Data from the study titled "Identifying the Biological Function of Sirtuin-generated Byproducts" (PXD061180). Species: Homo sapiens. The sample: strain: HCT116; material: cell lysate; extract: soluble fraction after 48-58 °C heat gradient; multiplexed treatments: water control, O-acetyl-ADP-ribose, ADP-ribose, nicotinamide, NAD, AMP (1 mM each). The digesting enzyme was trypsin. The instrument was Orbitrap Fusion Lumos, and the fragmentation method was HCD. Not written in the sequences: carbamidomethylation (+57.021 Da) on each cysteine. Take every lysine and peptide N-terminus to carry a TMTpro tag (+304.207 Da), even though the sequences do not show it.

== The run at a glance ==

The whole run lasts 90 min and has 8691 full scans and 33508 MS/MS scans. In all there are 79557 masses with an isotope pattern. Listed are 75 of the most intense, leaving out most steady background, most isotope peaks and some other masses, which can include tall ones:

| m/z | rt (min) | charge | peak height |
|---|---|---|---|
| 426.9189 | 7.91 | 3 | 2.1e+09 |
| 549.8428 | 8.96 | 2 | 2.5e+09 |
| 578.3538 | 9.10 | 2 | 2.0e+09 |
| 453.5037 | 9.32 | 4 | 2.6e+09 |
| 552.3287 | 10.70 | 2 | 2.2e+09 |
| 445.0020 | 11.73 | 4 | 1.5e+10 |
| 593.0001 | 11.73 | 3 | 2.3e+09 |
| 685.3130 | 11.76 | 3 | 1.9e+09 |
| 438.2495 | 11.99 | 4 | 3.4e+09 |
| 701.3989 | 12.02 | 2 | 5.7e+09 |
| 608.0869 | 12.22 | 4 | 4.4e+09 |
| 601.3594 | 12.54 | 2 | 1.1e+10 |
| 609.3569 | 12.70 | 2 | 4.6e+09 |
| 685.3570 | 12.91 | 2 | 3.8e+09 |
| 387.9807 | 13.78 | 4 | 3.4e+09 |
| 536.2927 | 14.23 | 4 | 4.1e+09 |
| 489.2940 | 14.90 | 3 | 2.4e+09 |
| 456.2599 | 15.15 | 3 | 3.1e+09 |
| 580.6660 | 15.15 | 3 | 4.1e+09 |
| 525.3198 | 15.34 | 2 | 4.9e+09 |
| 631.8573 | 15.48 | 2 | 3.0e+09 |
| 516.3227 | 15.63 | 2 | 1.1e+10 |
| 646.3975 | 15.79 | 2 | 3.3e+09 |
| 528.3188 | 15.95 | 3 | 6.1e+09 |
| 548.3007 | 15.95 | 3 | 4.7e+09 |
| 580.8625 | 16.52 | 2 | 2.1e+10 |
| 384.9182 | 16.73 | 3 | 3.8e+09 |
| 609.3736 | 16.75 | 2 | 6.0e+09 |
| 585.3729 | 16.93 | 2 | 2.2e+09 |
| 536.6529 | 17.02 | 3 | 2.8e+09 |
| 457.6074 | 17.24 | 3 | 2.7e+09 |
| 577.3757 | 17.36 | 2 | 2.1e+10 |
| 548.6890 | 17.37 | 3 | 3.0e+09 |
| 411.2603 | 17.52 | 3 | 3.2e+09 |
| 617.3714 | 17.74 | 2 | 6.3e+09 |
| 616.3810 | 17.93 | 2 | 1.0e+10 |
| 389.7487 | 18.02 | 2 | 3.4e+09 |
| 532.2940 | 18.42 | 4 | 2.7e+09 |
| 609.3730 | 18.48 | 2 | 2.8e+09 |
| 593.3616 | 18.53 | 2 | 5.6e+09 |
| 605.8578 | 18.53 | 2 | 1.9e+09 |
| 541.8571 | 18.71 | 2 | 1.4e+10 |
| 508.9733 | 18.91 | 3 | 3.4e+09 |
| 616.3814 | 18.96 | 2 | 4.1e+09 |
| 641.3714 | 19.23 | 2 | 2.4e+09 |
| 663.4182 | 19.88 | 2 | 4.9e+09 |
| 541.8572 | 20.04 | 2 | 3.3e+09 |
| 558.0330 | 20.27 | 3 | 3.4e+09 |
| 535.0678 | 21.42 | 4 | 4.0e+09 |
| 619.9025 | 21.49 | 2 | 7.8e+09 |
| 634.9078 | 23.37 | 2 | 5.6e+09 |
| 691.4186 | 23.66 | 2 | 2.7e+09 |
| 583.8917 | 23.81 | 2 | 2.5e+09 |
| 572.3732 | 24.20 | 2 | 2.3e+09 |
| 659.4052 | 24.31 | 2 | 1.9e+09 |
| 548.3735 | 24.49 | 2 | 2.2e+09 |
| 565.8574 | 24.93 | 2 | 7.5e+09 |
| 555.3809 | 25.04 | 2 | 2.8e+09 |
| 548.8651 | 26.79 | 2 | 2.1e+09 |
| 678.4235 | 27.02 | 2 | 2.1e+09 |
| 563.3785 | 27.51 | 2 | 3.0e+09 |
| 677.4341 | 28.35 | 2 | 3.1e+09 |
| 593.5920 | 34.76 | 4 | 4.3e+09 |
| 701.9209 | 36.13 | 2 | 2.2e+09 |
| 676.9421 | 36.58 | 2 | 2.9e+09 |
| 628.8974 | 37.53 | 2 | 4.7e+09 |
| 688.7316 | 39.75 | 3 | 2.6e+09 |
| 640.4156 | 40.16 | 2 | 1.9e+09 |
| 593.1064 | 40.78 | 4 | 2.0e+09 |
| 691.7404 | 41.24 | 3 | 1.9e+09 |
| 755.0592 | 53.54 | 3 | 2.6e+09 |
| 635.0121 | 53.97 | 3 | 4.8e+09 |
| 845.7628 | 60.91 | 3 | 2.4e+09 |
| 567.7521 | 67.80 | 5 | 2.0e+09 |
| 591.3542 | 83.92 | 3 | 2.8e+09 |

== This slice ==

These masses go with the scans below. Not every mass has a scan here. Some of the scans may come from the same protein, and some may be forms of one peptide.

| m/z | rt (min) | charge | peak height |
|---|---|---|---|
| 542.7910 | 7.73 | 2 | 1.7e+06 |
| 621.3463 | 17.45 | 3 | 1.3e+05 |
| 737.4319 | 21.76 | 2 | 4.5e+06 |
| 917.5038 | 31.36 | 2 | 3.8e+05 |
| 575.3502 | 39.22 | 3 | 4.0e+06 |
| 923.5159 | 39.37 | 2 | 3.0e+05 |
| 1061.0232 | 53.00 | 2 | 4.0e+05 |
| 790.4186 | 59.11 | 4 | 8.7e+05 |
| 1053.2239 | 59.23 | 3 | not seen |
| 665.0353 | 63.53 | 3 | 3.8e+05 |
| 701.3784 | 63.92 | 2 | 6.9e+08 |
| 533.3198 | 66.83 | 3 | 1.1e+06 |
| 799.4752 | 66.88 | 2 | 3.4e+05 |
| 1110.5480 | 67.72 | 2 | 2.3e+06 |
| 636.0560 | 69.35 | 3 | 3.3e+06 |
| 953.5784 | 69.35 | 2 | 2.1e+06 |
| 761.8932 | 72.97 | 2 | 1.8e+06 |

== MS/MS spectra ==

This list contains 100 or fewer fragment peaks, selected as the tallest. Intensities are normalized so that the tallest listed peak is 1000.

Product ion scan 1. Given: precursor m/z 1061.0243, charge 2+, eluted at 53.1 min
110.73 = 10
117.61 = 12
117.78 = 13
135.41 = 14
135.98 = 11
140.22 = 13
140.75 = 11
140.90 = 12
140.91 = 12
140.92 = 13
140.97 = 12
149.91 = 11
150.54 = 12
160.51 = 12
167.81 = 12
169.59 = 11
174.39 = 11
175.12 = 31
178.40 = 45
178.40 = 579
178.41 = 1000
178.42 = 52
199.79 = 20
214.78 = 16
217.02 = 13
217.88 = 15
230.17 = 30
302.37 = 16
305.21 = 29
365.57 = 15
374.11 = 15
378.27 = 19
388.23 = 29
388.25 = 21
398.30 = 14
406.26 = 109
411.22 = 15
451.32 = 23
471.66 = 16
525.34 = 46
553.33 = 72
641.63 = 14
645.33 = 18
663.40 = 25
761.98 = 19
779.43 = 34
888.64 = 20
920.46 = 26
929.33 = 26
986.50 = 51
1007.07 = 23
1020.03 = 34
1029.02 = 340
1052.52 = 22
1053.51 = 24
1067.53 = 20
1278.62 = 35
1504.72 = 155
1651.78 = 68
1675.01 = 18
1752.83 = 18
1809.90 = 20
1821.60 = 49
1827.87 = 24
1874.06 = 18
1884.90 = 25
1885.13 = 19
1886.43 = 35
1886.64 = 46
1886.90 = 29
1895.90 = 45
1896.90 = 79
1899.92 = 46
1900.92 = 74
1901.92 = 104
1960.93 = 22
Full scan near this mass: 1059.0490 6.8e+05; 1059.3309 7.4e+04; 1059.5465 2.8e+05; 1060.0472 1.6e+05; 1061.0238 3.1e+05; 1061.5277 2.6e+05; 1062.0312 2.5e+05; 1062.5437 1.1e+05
Identified fragments:
m/z 1029.02: p-64(2+)
m/z 1504.72: y12-64
m/z 406.26: b1
m/z 553.33: b2
m/z 1651.78: y13-64
m/z 525.34: a2
m/z 1278.62: y10-64
m/z 779.43: b4
m/z 175.12: y1
m/z 388.23: y3
m/z 305.21: cleaved tag
m/z 920.46: y7
m/z 1067.53: y8
m/z 378.27: a1
m/z 645.33: y5
Possible sequences:
1) TFPEM(ox)QFFQQENVR, probability 90%

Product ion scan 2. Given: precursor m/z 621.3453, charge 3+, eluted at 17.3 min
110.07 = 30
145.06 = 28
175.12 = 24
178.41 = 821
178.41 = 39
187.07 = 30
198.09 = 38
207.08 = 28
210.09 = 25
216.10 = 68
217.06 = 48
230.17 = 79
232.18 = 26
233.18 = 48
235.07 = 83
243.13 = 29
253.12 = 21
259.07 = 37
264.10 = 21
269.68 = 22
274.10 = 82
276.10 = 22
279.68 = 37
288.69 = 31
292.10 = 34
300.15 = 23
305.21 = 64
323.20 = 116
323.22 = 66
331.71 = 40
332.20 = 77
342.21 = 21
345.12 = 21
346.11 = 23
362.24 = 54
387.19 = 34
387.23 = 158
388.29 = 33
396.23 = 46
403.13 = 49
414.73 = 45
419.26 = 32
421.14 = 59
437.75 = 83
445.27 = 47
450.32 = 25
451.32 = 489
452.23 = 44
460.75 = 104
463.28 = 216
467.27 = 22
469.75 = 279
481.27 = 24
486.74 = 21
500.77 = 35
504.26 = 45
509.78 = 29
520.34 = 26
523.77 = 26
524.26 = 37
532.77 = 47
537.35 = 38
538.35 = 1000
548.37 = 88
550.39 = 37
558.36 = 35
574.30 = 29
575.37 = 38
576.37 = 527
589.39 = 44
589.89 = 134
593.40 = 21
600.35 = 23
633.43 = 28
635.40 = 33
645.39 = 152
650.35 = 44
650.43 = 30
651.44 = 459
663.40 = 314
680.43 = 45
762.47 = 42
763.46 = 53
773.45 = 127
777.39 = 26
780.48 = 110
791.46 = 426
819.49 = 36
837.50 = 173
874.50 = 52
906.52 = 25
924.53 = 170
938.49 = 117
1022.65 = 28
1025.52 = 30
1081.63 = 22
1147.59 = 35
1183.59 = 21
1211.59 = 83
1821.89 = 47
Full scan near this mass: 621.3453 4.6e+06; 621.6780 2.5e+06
Identified fragments:
m/z 538.35: y2
m/z 576.37: b3
m/z 451.32: y1
m/z 651.44: y3
m/z 791.46: b5
m/z 663.40: b4
m/z 463.28: b2
m/z 837.50: y5
m/z 924.53: y6
m/z 645.39: b4-18
m/z 773.45: b5-18
m/z 938.49: b6
m/z 780.48: y4
m/z 548.37: a3
m/z 1211.59: b9
m/z 235.07: internal-M(ox)S
m/z 274.10: internal-SGE
m/z 216.10: internal-SQ
m/z 305.21: cleaved tag
m/z 421.14: internal-M(ox)SGE
m/z 362.24: b1
m/z 763.46: a5
m/z 874.50: b6-64
m/z 217.06: internal-M(ox)S-18
m/z 445.27: b2-18
m/z 762.47: y4-18
m/z 198.09: internal-SQ-18
m/z 819.49: y5-18
m/z 558.36: b3-18
m/z 1147.59: b9-64
m/z 292.10: internal-M(ox)SG
m/z 387.19: internal-SGEL
m/z 635.40: a4
m/z 419.26: y5(2+)
m/z 187.07: internal-GE
m/z 1025.52: b7
m/z 243.13: internal-EL
m/z 145.06: internal-SG
m/z 633.43: y3-18
m/z 207.08: internal-M(ox)S-28
m/z 520.34: y2-18
m/z 906.52: y6-18
m/z 300.15: internal-GEL
m/z 269.68: y2(2+)
m/z 276.10: internal-QM(ox)
m/z 1183.59: a9
Possible sequences:
1) GTLSQM(ox)SGELSK, probability 99%

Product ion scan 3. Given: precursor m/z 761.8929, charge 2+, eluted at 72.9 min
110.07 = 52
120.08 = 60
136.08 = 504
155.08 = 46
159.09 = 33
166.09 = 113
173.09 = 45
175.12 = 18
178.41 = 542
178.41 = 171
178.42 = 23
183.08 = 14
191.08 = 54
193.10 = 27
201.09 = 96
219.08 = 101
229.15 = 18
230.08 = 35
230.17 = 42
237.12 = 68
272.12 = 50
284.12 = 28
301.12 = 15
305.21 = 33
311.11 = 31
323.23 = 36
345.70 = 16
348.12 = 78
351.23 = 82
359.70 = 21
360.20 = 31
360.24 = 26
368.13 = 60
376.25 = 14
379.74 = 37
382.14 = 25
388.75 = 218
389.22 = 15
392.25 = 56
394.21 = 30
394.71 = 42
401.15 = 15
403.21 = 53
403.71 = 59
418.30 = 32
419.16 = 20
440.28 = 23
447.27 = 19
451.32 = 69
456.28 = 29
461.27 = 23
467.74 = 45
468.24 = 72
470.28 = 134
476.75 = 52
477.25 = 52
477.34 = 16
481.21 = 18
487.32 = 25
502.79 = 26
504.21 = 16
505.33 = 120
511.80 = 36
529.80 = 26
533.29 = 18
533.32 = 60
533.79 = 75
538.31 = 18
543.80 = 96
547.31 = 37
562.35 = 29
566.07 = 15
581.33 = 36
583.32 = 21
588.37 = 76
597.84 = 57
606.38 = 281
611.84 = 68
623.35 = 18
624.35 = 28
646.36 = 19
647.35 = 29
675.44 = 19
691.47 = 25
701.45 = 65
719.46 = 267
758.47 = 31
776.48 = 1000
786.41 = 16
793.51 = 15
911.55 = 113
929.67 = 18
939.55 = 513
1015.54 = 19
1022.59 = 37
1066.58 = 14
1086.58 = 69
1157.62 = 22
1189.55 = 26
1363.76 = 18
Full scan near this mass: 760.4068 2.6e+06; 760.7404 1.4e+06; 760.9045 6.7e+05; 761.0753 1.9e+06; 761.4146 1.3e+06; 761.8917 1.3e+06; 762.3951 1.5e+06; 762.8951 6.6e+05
Identified fragments:
m/z 776.48: b5
m/z 939.55: b6
m/z 136.08: imm(Y)
m/z 606.38: b3
m/z 719.46: b4
m/z 505.33: b2
m/z 166.09: y1
m/z 911.55: a6
m/z 219.08: internal-M(ox)A
m/z 201.09: internal-AE
m/z 348.12: internal-M(ox)AE
m/z 588.37: b3-18
m/z 1086.58: b7
m/z 237.12: y2
m/z 701.45: b4-18
m/z 120.08: imm(F)
m/z 368.13: internal-GYM(ox)
m/z 392.25: b1
m/z 191.08: internal-M(ox)A-28
m/z 272.12: internal-AEA
m/z 173.09: internal-AE-28
m/z 1022.59: b7-64
m/z 305.21: cleaved tag
m/z 311.11: internal-YM(ox)
m/z 758.47: b5-18
m/z 691.47: a4
m/z 382.14: internal-YM(ox)A
m/z 487.32: b2-18
m/z 1157.62: b8
m/z 419.16: internal-M(ox)AEA
m/z 481.21: internal-LGYM(ox)
m/z 477.34: a2
m/z 183.08: internal-AE-18
Possible sequences:
1) SLTLGYM(ox)AEAF, probability 99%

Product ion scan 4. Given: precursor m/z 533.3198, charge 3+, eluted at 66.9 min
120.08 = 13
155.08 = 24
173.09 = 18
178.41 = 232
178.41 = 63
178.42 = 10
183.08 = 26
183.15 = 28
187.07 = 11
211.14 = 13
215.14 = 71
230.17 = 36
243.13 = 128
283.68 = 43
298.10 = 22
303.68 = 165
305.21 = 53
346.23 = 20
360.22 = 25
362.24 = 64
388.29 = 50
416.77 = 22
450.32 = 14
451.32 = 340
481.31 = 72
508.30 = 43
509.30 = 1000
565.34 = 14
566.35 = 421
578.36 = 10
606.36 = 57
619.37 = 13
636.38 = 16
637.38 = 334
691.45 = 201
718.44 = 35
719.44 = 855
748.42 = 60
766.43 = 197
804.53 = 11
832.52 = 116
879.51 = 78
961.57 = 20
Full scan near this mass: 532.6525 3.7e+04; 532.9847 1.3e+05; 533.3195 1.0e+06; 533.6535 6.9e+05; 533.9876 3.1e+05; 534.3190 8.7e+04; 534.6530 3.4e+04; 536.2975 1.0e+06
Identified fragments:
m/z 509.30: b2
m/z 719.44: b4
m/z 566.35: y2
m/z 451.32: y1
m/z 637.38: y3
m/z 691.45: a4
m/z 766.43: y4
m/z 243.13: internal-LE
m/z 832.52: b5
m/z 879.51: y5
m/z 481.31: a2
m/z 215.14: internal-LE-28
m/z 362.24: b1
m/z 748.42: y4-18
m/z 606.36: b3
m/z 305.21: cleaved tag
m/z 283.68: y2(2+)
m/z 183.15: internal-PI-28
m/z 961.57: b6
m/z 120.08: imm(F)
m/z 211.14: internal-PI
m/z 619.37: y3-18
m/z 804.53: a5
m/z 187.07: internal-AD
m/z 578.36: a3
Possible sequences:
1) GFPILEADK, probability 99%

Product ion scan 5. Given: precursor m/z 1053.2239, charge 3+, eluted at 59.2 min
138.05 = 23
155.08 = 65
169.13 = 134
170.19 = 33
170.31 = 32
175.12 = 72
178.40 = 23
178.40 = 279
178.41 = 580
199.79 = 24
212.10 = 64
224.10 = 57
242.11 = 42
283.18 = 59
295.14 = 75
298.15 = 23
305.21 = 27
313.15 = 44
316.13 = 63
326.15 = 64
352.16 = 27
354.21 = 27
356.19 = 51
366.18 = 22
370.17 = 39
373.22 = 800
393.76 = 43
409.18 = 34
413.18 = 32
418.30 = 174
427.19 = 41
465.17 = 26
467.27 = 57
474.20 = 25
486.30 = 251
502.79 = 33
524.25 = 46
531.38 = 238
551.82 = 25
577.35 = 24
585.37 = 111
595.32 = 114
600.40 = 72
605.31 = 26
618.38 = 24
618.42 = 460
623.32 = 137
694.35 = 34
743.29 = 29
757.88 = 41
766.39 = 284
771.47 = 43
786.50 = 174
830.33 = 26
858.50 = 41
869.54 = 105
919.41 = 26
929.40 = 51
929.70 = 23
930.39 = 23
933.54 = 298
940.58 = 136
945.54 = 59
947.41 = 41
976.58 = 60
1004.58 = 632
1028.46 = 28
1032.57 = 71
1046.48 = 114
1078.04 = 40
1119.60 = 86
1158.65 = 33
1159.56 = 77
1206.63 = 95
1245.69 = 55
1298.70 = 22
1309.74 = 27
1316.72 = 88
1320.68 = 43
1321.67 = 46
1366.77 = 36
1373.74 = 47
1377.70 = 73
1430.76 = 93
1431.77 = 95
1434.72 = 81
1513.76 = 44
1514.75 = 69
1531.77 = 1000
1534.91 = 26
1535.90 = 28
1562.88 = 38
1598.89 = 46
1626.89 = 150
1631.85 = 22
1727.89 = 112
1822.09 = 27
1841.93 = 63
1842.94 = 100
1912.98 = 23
Identified fragments:
m/z 1531.77: y16
m/z 373.22: y3
m/z 1004.58: b7
m/z 618.42: b3
m/z 933.54: b6
m/z 766.39: y16(2+)
m/z 486.30: y4
m/z 531.38: b2
m/z 418.30: b1
m/z 786.50: b5
m/z 1626.89: b15
m/z 940.58: b7-64
m/z 1727.89: y18
m/z 585.37: y5
m/z 869.54: b6-64
m/z 1842.94: y20 isotope
m/z 1206.63: y12
m/z 1431.77: b13 isotope
m/z 1430.76: b13
m/z 1316.72: b11
m/z 1119.60: y11
m/z 1434.72: y15
m/z 1377.70: y14
m/z 175.12: y1
m/z 600.40: b3-18
m/z 1032.57: y10
m/z 1514.75: y16-17
m/z 155.08: internal-PG
m/z 326.15: internal-PGGN
m/z 212.10: internal-GGP
m/z 1841.93: y20
m/z 316.13: internal-PAM(ox)
m/z 976.58: a7
m/z 945.54: y9
m/z 224.10: internal-PGS-18
m/z 1245.69: b10
m/z 356.19: y3-17
m/z 1373.74: b12
m/z 1598.89: a15
m/z 1321.67: y13 isotope
m/z 313.15: internal-APGS
m/z 1513.76: y16-18
m/z 771.47: y7
m/z 1320.68: y13
m/z 242.11: internal-PGS
m/z 757.88: y16-17(2+)
m/z 427.19: internal-PGSAGG
m/z 858.50: y8
m/z 370.17: internal-PGSAG
m/z 1562.88: b15-64
m/z 1366.77: b13-64
m/z 1158.65: b9
m/z 413.18: internal-PGGNS
m/z 1309.74: b12-64
m/z 305.21: cleaved tag
m/z 1912.98: y21
m/z 1298.70: b11-18
Possible sequences:
1) LISPAM(ox)APGSAGGPVPGGNSSSSSSVVIPTR, probability 99%

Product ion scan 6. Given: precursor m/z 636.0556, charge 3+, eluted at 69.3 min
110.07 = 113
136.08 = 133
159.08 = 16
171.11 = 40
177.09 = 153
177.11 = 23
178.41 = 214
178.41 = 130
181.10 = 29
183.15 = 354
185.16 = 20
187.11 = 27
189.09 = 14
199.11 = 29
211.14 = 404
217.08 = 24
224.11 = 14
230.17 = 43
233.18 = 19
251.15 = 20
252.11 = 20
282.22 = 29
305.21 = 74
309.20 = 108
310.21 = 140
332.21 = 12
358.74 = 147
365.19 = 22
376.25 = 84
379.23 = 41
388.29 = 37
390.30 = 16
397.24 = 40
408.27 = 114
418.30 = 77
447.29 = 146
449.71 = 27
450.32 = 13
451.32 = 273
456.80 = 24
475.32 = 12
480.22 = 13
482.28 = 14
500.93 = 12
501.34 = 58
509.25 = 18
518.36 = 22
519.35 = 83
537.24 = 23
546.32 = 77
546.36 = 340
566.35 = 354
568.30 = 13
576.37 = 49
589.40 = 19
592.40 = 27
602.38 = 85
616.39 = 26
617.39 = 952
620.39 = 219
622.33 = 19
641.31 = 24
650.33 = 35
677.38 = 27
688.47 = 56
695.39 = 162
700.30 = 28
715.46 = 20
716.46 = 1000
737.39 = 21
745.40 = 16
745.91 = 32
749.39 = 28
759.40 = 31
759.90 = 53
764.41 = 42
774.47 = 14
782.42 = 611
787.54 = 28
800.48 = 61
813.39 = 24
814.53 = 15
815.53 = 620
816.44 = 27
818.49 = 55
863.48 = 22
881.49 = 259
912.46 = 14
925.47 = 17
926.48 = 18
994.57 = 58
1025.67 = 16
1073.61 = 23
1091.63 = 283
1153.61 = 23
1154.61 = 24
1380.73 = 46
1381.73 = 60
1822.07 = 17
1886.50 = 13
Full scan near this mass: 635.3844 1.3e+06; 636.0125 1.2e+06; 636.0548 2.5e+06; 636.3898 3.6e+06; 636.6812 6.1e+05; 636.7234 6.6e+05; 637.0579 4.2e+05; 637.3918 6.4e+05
Identified fragments:
m/z 716.46: b5
m/z 617.39: b4
m/z 815.53: b6
m/z 782.42: y4
m/z 211.14: internal-PL
m/z 183.15: internal-PL-28
m/z 566.35: y2
m/z 546.36: b3
m/z 1091.63: y7
m/z 451.32: y1
m/z 881.49: y5
m/z 695.39: y3
m/z 447.29: b2
m/z 310.21: internal-VPL
m/z 376.25: b1
m/z 546.32: y7(2+)
m/z 305.21: cleaved tag
m/z 994.57: y6
m/z 688.47: a5
m/z 764.41: y4-18
m/z 397.24: internal-PLVS
m/z 171.11: internal-AV
m/z 787.54: a6
m/z 677.38: y3-18
m/z 187.11: internal-VS
m/z 217.08: internal-SE
m/z 641.31: internal-PLVSED
m/z 1073.61: y7-18
m/z 518.36: a3
m/z 863.48: y5-18
m/z 589.40: a4
m/z 1025.67: b8
m/z 189.09: internal-SE-28
Possible sequences:
1) AAVAVVPLVSEDK, probability 99%

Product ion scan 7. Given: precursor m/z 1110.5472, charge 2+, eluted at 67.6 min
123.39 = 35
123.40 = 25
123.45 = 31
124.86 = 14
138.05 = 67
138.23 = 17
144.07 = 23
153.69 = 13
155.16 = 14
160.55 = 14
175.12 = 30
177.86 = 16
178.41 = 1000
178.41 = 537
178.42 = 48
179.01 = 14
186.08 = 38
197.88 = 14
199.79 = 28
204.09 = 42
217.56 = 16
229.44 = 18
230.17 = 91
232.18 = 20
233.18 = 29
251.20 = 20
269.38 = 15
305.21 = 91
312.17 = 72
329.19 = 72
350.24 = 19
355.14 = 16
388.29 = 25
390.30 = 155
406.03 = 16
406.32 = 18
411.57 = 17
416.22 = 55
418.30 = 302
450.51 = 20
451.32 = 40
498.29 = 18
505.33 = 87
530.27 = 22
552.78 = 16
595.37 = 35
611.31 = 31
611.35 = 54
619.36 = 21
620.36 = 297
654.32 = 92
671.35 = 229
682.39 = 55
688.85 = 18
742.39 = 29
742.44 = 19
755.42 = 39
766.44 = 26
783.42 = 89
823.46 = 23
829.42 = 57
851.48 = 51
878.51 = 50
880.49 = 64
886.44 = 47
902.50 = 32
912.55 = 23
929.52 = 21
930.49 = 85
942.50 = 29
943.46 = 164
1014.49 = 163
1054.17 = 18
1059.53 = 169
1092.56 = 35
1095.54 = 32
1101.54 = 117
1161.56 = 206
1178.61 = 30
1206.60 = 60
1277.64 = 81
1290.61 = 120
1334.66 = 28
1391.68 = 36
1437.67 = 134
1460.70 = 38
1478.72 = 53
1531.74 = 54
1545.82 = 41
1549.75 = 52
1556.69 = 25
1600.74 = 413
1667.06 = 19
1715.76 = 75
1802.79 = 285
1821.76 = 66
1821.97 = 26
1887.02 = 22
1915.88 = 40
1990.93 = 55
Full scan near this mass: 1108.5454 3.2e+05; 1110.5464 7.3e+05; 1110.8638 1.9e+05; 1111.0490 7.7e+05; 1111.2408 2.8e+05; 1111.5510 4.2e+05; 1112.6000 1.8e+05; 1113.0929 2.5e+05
Identified fragments:
m/z 1600.74: y16
m/z 418.30: b1
m/z 620.36: b3
m/z 1802.79: y18
m/z 671.35: y7
m/z 1161.56: y13
m/z 1059.53: b6
m/z 943.46: y11
m/z 1014.49: y12
m/z 390.30: a1
m/z 1437.67: y15
m/z 1290.61: y14
m/z 1101.54: p-18(2+)
m/z 654.32: y7-17
m/z 305.21: cleaved tag
m/z 783.42: b4
m/z 505.33: b2
m/z 930.49: b5
m/z 1277.64: b8
m/z 1715.76: y17
m/z 312.17: y3-17
m/z 329.19: y3
m/z 1206.60: b7
m/z 829.42: y9
m/z 416.22: y4
m/z 1531.74: b12-18
m/z 1478.72: b11
m/z 1549.75: b12
m/z 886.44: y10
m/z 755.42: a4
m/z 1460.70: b11-18
m/z 1391.68: b10
m/z 902.50: a5
m/z 1178.61: a7
m/z 175.12: y1
m/z 742.39: y8
m/z 1334.66: b9
Possible sequences:
1) ISDYFEFAGGSAPGTSPGR, probability 99%

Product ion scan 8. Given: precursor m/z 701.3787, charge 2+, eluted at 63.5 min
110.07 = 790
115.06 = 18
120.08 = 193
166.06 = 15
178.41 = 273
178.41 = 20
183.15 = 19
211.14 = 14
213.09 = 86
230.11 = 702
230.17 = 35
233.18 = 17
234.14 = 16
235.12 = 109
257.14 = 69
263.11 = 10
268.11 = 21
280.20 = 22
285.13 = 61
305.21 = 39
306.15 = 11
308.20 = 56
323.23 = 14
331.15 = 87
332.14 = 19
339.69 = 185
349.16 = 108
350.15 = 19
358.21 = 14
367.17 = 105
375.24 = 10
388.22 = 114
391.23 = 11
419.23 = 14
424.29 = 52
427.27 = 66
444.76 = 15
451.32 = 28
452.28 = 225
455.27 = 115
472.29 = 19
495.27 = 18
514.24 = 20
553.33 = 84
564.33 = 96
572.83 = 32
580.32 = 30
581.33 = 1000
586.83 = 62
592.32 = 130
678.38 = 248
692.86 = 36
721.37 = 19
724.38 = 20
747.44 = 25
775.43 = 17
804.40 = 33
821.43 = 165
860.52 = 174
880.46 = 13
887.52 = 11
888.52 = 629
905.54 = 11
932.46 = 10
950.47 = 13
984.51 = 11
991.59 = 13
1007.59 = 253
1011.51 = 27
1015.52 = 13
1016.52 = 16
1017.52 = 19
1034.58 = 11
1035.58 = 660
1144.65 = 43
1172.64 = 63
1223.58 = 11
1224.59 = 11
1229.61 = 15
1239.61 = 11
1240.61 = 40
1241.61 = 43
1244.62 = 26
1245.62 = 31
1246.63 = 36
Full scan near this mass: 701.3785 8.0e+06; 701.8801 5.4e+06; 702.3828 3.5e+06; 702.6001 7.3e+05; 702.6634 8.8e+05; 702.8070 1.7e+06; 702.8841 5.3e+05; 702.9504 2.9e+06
Identified fragments:
m/z 581.33: b2
m/z 110.07: imm(H)
m/z 230.11: y2
m/z 1035.58: b6
m/z 888.52: b5
m/z 1007.59: a6
m/z 678.38: b3
m/z 452.28: b1
m/z 120.08: imm(F)
m/z 860.52: a5
m/z 821.43: y7
m/z 592.32: internal-PPLFH
m/z 455.27: internal-PPLF
m/z 235.12: internal-HP
m/z 349.16: y3-18
m/z 367.17: y3
m/z 213.09: y2-17
m/z 553.33: a2
m/z 257.14: internal-FH-28
m/z 1172.64: b7
m/z 586.83: b7(2+)
m/z 285.13: internal-FH
m/z 308.20: internal-PPL
m/z 424.29: a1
m/z 1144.65: a7
m/z 305.21: cleaved tag
m/z 692.86: p-17(2+)
m/z 804.40: y7-17
m/z 747.44: a4
m/z 724.38: y6
m/z 514.24: y4
m/z 350.15: y3-17
m/z 183.15: internal-PL-28
m/z 495.27: internal-PLFH
m/z 775.43: b4
m/z 358.21: internal-PLF
m/z 211.14: internal-PL
m/z 950.47: y8
m/z 932.46: y8-18
Possible sequences:
1) FEPPLFHPN, probability 99%

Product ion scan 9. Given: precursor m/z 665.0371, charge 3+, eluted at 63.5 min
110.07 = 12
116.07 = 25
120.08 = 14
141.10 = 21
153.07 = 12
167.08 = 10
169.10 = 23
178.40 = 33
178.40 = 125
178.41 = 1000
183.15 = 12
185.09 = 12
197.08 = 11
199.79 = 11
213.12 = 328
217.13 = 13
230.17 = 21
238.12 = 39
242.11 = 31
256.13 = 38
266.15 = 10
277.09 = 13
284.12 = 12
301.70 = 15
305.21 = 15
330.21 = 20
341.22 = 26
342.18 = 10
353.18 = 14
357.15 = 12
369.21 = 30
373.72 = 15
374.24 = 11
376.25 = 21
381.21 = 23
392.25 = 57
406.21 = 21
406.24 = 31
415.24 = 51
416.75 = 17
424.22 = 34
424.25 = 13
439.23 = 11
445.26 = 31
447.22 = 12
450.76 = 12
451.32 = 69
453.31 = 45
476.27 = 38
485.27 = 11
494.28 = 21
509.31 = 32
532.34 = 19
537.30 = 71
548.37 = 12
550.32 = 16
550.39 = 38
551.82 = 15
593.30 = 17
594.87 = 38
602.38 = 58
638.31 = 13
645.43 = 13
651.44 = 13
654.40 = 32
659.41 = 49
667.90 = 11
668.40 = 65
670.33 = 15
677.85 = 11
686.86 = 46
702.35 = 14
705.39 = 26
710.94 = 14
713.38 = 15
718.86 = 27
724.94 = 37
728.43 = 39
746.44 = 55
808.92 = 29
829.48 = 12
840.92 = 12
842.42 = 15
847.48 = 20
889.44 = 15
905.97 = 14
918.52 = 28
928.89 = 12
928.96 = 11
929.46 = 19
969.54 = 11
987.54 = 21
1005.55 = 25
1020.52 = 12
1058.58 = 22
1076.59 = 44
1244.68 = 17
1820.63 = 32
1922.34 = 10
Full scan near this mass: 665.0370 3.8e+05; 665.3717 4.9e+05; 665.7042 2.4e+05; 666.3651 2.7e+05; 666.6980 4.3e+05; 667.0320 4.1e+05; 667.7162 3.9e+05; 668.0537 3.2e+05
Identified fragments:
m/z 213.12: y2
m/z 537.30: internal-PAPSAL
m/z 602.38: b3
m/z 392.25: b1
m/z 746.44: b5
m/z 659.41: b4
m/z 1076.59: b9
m/z 728.43: b5-18
m/z 238.12: internal-SAP-18
m/z 256.13: internal-SAP
m/z 424.22: internal-PAPSA
m/z 369.21: internal-PSAL
m/z 918.52: b7
m/z 1005.55: b8
m/z 116.07: y1
m/z 381.21: y4
m/z 1058.58: b9-18
m/z 987.54: b8-18
m/z 847.48: b6
m/z 1244.68: b11
m/z 305.21: cleaved tag
m/z 353.18: internal-PAPS
m/z 829.48: b6-18
m/z 266.15: y3-18
Possible sequences:
1) SPLGSTASAPAPSALPAPP, probability 99%

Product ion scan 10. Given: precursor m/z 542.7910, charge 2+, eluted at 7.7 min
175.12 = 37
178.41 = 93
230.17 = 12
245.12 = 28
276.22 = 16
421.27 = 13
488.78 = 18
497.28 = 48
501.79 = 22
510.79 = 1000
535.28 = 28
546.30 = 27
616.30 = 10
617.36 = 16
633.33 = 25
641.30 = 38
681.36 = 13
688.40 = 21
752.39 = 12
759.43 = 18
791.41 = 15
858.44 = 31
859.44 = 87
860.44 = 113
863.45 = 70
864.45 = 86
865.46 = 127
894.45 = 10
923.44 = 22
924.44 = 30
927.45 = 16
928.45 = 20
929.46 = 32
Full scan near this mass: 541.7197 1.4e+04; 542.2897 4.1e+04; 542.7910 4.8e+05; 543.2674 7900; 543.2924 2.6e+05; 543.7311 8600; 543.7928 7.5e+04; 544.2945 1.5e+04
Identified fragments:
m/z 510.79: p-64(2+)
m/z 175.12: y1
m/z 245.12: y2-17
m/z 546.30: y6
m/z 633.33: y7
m/z 688.40: b5-64
m/z 759.43: b6-64
m/z 617.36: b4-64
m/z 681.36: b4
m/z 752.39: b5
m/z 616.30: y7-17
Possible sequences:
1) M(ox)SAAAASR, probability 90%

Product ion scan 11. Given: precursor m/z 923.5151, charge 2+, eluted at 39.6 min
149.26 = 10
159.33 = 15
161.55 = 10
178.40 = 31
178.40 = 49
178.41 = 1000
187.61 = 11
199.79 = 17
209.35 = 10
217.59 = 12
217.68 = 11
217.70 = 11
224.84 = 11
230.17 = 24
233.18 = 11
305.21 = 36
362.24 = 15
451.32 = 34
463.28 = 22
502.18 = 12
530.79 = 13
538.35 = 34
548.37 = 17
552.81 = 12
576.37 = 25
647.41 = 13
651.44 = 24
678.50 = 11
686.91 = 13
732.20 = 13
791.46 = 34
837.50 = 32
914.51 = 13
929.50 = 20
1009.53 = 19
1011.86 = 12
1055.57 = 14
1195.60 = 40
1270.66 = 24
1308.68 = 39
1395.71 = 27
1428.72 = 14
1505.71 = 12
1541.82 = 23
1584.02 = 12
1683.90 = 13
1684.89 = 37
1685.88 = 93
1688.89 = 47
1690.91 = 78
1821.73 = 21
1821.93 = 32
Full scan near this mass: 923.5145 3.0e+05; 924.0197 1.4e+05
Relative to scan 2, the neutral mass is about 16.00 Da lighter. Recurring here: that scan's b1, b2, b3, b5, y1, y2, y3 and y5. Shifted by that mass: scan 2's b7 to 1009.53, b9 to 1195.60.
Identified fragments:
m/z 1195.60: b9
m/z 1308.68: b10
m/z 305.21: cleaved tag
m/z 451.32: y1
m/z 791.46: b5
m/z 538.35: y2
m/z 837.50: y5
m/z 1395.71: b11
m/z 576.37: b3
m/z 651.44: y3
m/z 1270.66: y9
m/z 463.28: b2
m/z 1009.53: b7
m/z 548.37: a3
m/z 362.24: b1
m/z 1055.57: y7
m/z 914.51: p-18(2+)
Possible sequences:
1) GTLSQMSGELSK, probability 99%

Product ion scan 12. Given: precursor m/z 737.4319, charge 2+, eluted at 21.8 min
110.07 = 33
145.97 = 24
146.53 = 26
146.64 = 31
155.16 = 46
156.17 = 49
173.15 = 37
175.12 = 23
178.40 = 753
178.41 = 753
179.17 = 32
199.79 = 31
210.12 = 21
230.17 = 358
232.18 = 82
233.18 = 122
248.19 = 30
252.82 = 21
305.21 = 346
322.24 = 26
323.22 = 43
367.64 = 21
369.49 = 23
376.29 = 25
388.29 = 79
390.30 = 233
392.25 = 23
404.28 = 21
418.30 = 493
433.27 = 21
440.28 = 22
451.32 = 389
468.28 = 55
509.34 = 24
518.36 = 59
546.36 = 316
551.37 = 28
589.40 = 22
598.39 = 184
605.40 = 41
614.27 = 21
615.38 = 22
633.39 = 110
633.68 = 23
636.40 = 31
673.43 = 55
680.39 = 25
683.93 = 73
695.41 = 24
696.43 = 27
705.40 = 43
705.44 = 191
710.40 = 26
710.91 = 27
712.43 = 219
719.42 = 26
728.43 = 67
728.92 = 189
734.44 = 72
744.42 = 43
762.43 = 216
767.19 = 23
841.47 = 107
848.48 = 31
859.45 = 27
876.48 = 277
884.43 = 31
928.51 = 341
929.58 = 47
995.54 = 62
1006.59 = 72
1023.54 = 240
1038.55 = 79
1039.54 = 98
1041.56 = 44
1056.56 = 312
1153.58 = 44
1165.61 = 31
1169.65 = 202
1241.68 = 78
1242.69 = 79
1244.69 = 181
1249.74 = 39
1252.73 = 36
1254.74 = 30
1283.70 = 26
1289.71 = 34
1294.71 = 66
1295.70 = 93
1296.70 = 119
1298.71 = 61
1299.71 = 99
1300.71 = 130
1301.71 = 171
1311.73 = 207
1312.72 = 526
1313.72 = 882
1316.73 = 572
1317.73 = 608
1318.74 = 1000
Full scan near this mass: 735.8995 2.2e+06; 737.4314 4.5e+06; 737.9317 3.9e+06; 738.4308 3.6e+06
Identified fragments:
m/z 451.32: y1
m/z 305.21: cleaved tag
m/z 928.51: y5
m/z 546.36: b2
m/z 876.48: b5
m/z 1023.54: b6
m/z 712.43: y3
m/z 762.43: b4
m/z 728.92: p-17(2+)
m/z 598.39: y2
m/z 633.39: b3
m/z 841.47: y4
m/z 734.44: a4
m/z 728.43: p-18(2+)
m/z 995.54: a6
m/z 518.36: a2
m/z 744.42: b4-18
m/z 605.40: a3
m/z 848.48: a5
m/z 859.45: b5-17
m/z 695.41: y3-17
m/z 615.38: b3-18
m/z 433.27: b1
Possible sequences:
1) QLSENFK, probability 99%

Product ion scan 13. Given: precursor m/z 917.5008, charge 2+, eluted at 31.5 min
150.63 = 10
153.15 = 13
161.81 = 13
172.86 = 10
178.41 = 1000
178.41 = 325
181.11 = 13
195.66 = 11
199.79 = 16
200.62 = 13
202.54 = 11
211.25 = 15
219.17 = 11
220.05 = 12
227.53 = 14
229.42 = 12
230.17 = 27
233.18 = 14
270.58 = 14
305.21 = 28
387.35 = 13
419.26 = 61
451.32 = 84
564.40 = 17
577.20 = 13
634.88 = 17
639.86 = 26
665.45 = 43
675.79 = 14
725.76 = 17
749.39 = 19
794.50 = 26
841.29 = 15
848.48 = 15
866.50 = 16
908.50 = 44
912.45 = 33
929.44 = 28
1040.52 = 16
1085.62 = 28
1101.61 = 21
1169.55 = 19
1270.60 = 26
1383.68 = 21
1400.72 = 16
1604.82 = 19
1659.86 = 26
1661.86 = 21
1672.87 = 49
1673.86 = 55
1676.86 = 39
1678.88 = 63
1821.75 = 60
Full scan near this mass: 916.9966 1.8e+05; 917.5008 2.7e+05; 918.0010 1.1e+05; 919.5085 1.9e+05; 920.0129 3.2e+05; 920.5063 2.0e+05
Identified fragments:
m/z 451.32: y1
m/z 419.26: b1
m/z 908.50: p-18(2+)
m/z 665.45: y3
m/z 912.45: b4
m/z 305.21: cleaved tag
m/z 1085.62: y6
m/z 794.50: y4
m/z 1270.60: b7
m/z 1383.68: b8
m/z 749.39: b3
m/z 1169.55: b6
m/z 564.40: y2
m/z 1040.52: b5
Possible sequences:
1) NW(ox)QYQETIK, probability 75%

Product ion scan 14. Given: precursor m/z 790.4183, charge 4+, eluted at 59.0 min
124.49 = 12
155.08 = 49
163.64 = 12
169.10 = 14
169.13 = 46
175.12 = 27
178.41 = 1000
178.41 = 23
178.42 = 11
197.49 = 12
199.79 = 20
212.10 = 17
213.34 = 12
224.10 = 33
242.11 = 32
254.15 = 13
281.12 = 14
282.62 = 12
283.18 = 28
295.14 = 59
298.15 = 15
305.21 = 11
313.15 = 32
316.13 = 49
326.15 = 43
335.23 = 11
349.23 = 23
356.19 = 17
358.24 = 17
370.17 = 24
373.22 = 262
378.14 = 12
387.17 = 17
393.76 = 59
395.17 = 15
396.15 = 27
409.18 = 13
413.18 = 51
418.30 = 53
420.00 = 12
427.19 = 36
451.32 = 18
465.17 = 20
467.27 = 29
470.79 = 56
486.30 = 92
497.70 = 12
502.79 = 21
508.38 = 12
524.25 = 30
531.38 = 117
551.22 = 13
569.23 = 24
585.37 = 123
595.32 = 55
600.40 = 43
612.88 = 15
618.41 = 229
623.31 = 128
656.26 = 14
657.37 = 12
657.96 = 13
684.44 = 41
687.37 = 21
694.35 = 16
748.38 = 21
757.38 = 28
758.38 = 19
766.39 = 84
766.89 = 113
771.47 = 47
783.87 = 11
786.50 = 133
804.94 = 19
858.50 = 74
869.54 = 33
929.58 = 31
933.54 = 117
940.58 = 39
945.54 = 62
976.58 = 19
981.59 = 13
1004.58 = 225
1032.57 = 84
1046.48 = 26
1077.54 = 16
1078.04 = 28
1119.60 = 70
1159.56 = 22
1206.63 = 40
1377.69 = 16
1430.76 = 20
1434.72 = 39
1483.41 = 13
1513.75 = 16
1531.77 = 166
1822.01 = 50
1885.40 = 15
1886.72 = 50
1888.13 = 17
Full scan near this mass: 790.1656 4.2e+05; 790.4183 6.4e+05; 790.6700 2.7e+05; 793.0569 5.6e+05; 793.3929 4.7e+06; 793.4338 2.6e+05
Identified fragments:
m/z 373.22: y3
m/z 618.41: b3
m/z 1004.58: b7
m/z 1531.77: y16
m/z 786.50: b5
m/z 585.37: y5
m/z 933.54: b6
m/z 531.38: b2
m/z 766.89: y16(2+) isotope
m/z 486.30: y4
m/z 1032.57: y10
m/z 766.39: y16(2+)
m/z 858.50: y8
m/z 1119.60: y11
m/z 945.54: y9
m/z 418.30: b1
m/z 413.18: internal-PGGNS
m/z 316.13: internal-PAM(ox)
m/z 155.08: internal-PG
m/z 771.47: y7
m/z 600.40: b3-18
m/z 326.15: internal-PGGN
m/z 684.44: y6
m/z 1206.63: y12
m/z 940.58: b7-64
m/z 1434.72: y15
m/z 427.19: internal-PGSAGG
m/z 224.10: internal-PGS-18
m/z 869.54: b6-64
m/z 313.15: internal-APGS
m/z 242.11: internal-PGS
m/z 1078.04: y24(2+) isotope
m/z 757.38: y16-18(2+)
m/z 175.12: y1
m/z 370.17: internal-PGSAG
m/z 1430.76: b13
m/z 976.58: a7
m/z 387.17: internal-PAM(ox)A
m/z 356.19: y3-17
m/z 212.10: internal-GGP
m/z 1377.69: y14
m/z 1513.75: y16-18
m/z 1077.54: y24(2+)
m/z 169.10: internal-PA
m/z 254.15: internal-GPV
m/z 305.21: cleaved tag
Possible sequences:
1) LISPAM(ox)APGSAGGPVPGGNSSSSSSVVIPTR picked at isotope +1, probability 99%

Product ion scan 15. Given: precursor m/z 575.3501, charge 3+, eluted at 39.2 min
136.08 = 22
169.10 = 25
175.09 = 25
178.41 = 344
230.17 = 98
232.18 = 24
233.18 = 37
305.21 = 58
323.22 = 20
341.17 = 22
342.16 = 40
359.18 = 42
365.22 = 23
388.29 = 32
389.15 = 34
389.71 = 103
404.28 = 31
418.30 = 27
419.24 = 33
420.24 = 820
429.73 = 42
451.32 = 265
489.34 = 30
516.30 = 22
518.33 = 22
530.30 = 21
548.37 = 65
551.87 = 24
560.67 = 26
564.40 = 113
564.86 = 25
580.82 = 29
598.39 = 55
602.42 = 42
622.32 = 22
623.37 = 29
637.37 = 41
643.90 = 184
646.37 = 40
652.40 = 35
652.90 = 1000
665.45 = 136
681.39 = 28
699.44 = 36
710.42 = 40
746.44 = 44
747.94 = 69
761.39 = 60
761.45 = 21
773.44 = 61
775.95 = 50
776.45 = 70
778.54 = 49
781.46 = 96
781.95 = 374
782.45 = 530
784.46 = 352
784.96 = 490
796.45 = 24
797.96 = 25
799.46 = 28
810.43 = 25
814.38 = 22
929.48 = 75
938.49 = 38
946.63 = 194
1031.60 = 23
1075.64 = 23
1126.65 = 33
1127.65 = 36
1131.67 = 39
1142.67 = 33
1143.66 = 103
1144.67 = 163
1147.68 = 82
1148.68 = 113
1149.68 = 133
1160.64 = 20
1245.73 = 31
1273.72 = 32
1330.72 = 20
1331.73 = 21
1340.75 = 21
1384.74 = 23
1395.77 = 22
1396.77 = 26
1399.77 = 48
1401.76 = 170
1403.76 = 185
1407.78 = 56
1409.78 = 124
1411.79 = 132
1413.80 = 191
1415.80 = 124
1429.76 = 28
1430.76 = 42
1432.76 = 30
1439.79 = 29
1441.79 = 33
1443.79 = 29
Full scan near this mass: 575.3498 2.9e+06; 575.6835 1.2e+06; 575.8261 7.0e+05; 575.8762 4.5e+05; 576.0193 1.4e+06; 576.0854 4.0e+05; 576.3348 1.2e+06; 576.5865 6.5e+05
Identified fragments:
m/z 652.90: y8(2+)
m/z 420.24: b1
m/z 451.32: y1
m/z 946.63: y6
m/z 643.90: y8-18(2+)
m/z 665.45: y3
m/z 564.40: y2
m/z 389.71: b3(2+)
m/z 929.48: b5-17
m/z 761.39: b3-17
m/z 305.21: cleaved tag
m/z 778.54: y4
m/z 429.73: b4-17(2+)
m/z 637.37: b8(2+)
m/z 1273.72: b8
m/z 1245.73: a8
m/z 580.82: b7(2+)
m/z 551.87: y7(2+)
m/z 622.32: b2
m/z 530.30: b6(2+)
m/z 1160.64: b7
Possible sequences:
1) DW(ox)RPAITIK, probability 90%

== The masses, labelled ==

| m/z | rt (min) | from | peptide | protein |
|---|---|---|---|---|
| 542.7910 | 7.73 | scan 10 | M(ox)SAAAASR | MTA2 (or a close relative) |
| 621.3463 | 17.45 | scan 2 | GTLSQM(ox)SGELSK | SETDB1 |
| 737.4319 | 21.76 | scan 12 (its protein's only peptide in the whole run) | QLSENFK | MYO7B (rests on one peptide) |
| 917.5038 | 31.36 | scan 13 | NW(ox)QYQETIK (uncertain) | PSMD6 (or a close relative), if the peptide is right |
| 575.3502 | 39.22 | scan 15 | DW(ox)RPAITIK | UBE2I |
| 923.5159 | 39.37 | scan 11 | GTLSQMSGELSK | SETDB1 |
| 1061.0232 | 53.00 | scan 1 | TFPEM(ox)QFFQQENVR | TBC1D5 |
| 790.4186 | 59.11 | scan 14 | LISPAM(ox)APGSAGGPVPGGNSSSSSSVVIPTR picked at isotope +1 | TBC1D5 |
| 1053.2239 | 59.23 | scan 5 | LISPAM(ox)APGSAGGPVPGGNSSSSSSVVIPTR | TBC1D5 |
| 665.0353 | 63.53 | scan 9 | SPLGSTASAPAPSALPAPP | SETDB1 |
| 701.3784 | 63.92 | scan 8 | FEPPLFHPN | UBE2I |
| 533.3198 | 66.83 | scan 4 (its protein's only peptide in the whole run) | GFPILEADK | CPAP (rests on one peptide) |
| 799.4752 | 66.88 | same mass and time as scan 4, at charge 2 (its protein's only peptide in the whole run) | GFPILEADK | CPAP (rests on one peptide) |
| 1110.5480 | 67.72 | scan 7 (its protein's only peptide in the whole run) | ISDYFEFAGGSAPGTSPGR | TLK2 (rests on one peptide) |
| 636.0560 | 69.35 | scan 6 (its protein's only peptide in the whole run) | AAVAVVPLVSEDK | ZC3H11A (rests on one peptide) |
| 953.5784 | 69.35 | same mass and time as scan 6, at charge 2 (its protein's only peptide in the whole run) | AAVAVVPLVSEDK | ZC3H11A (rests on one peptide) |
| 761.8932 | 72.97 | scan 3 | SLTLGYM(ox)AEAF | PSMD6 (or a close relative) |

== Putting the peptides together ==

- Scans 1, 5 and 14: 2 peptides of TBC1 domain family member 5 (TBC1D5, Q92609). These scans cover residues 170-183 and 468-498 of its 795 residues.
- Scans 2, 9 and 11: 2 peptides of Histone-lysine N-methyltransferase SETDB1 (SETDB1, Q15047). These scans cover residues 183-194 and 528-546 of its 1291 residues.
- Scans 8 and 15: 2 peptides of SUMO-conjugating enzyme UBC9 (UBE2I, P63279). These scans cover residues 77-85 and 102-110 of its 158 residues.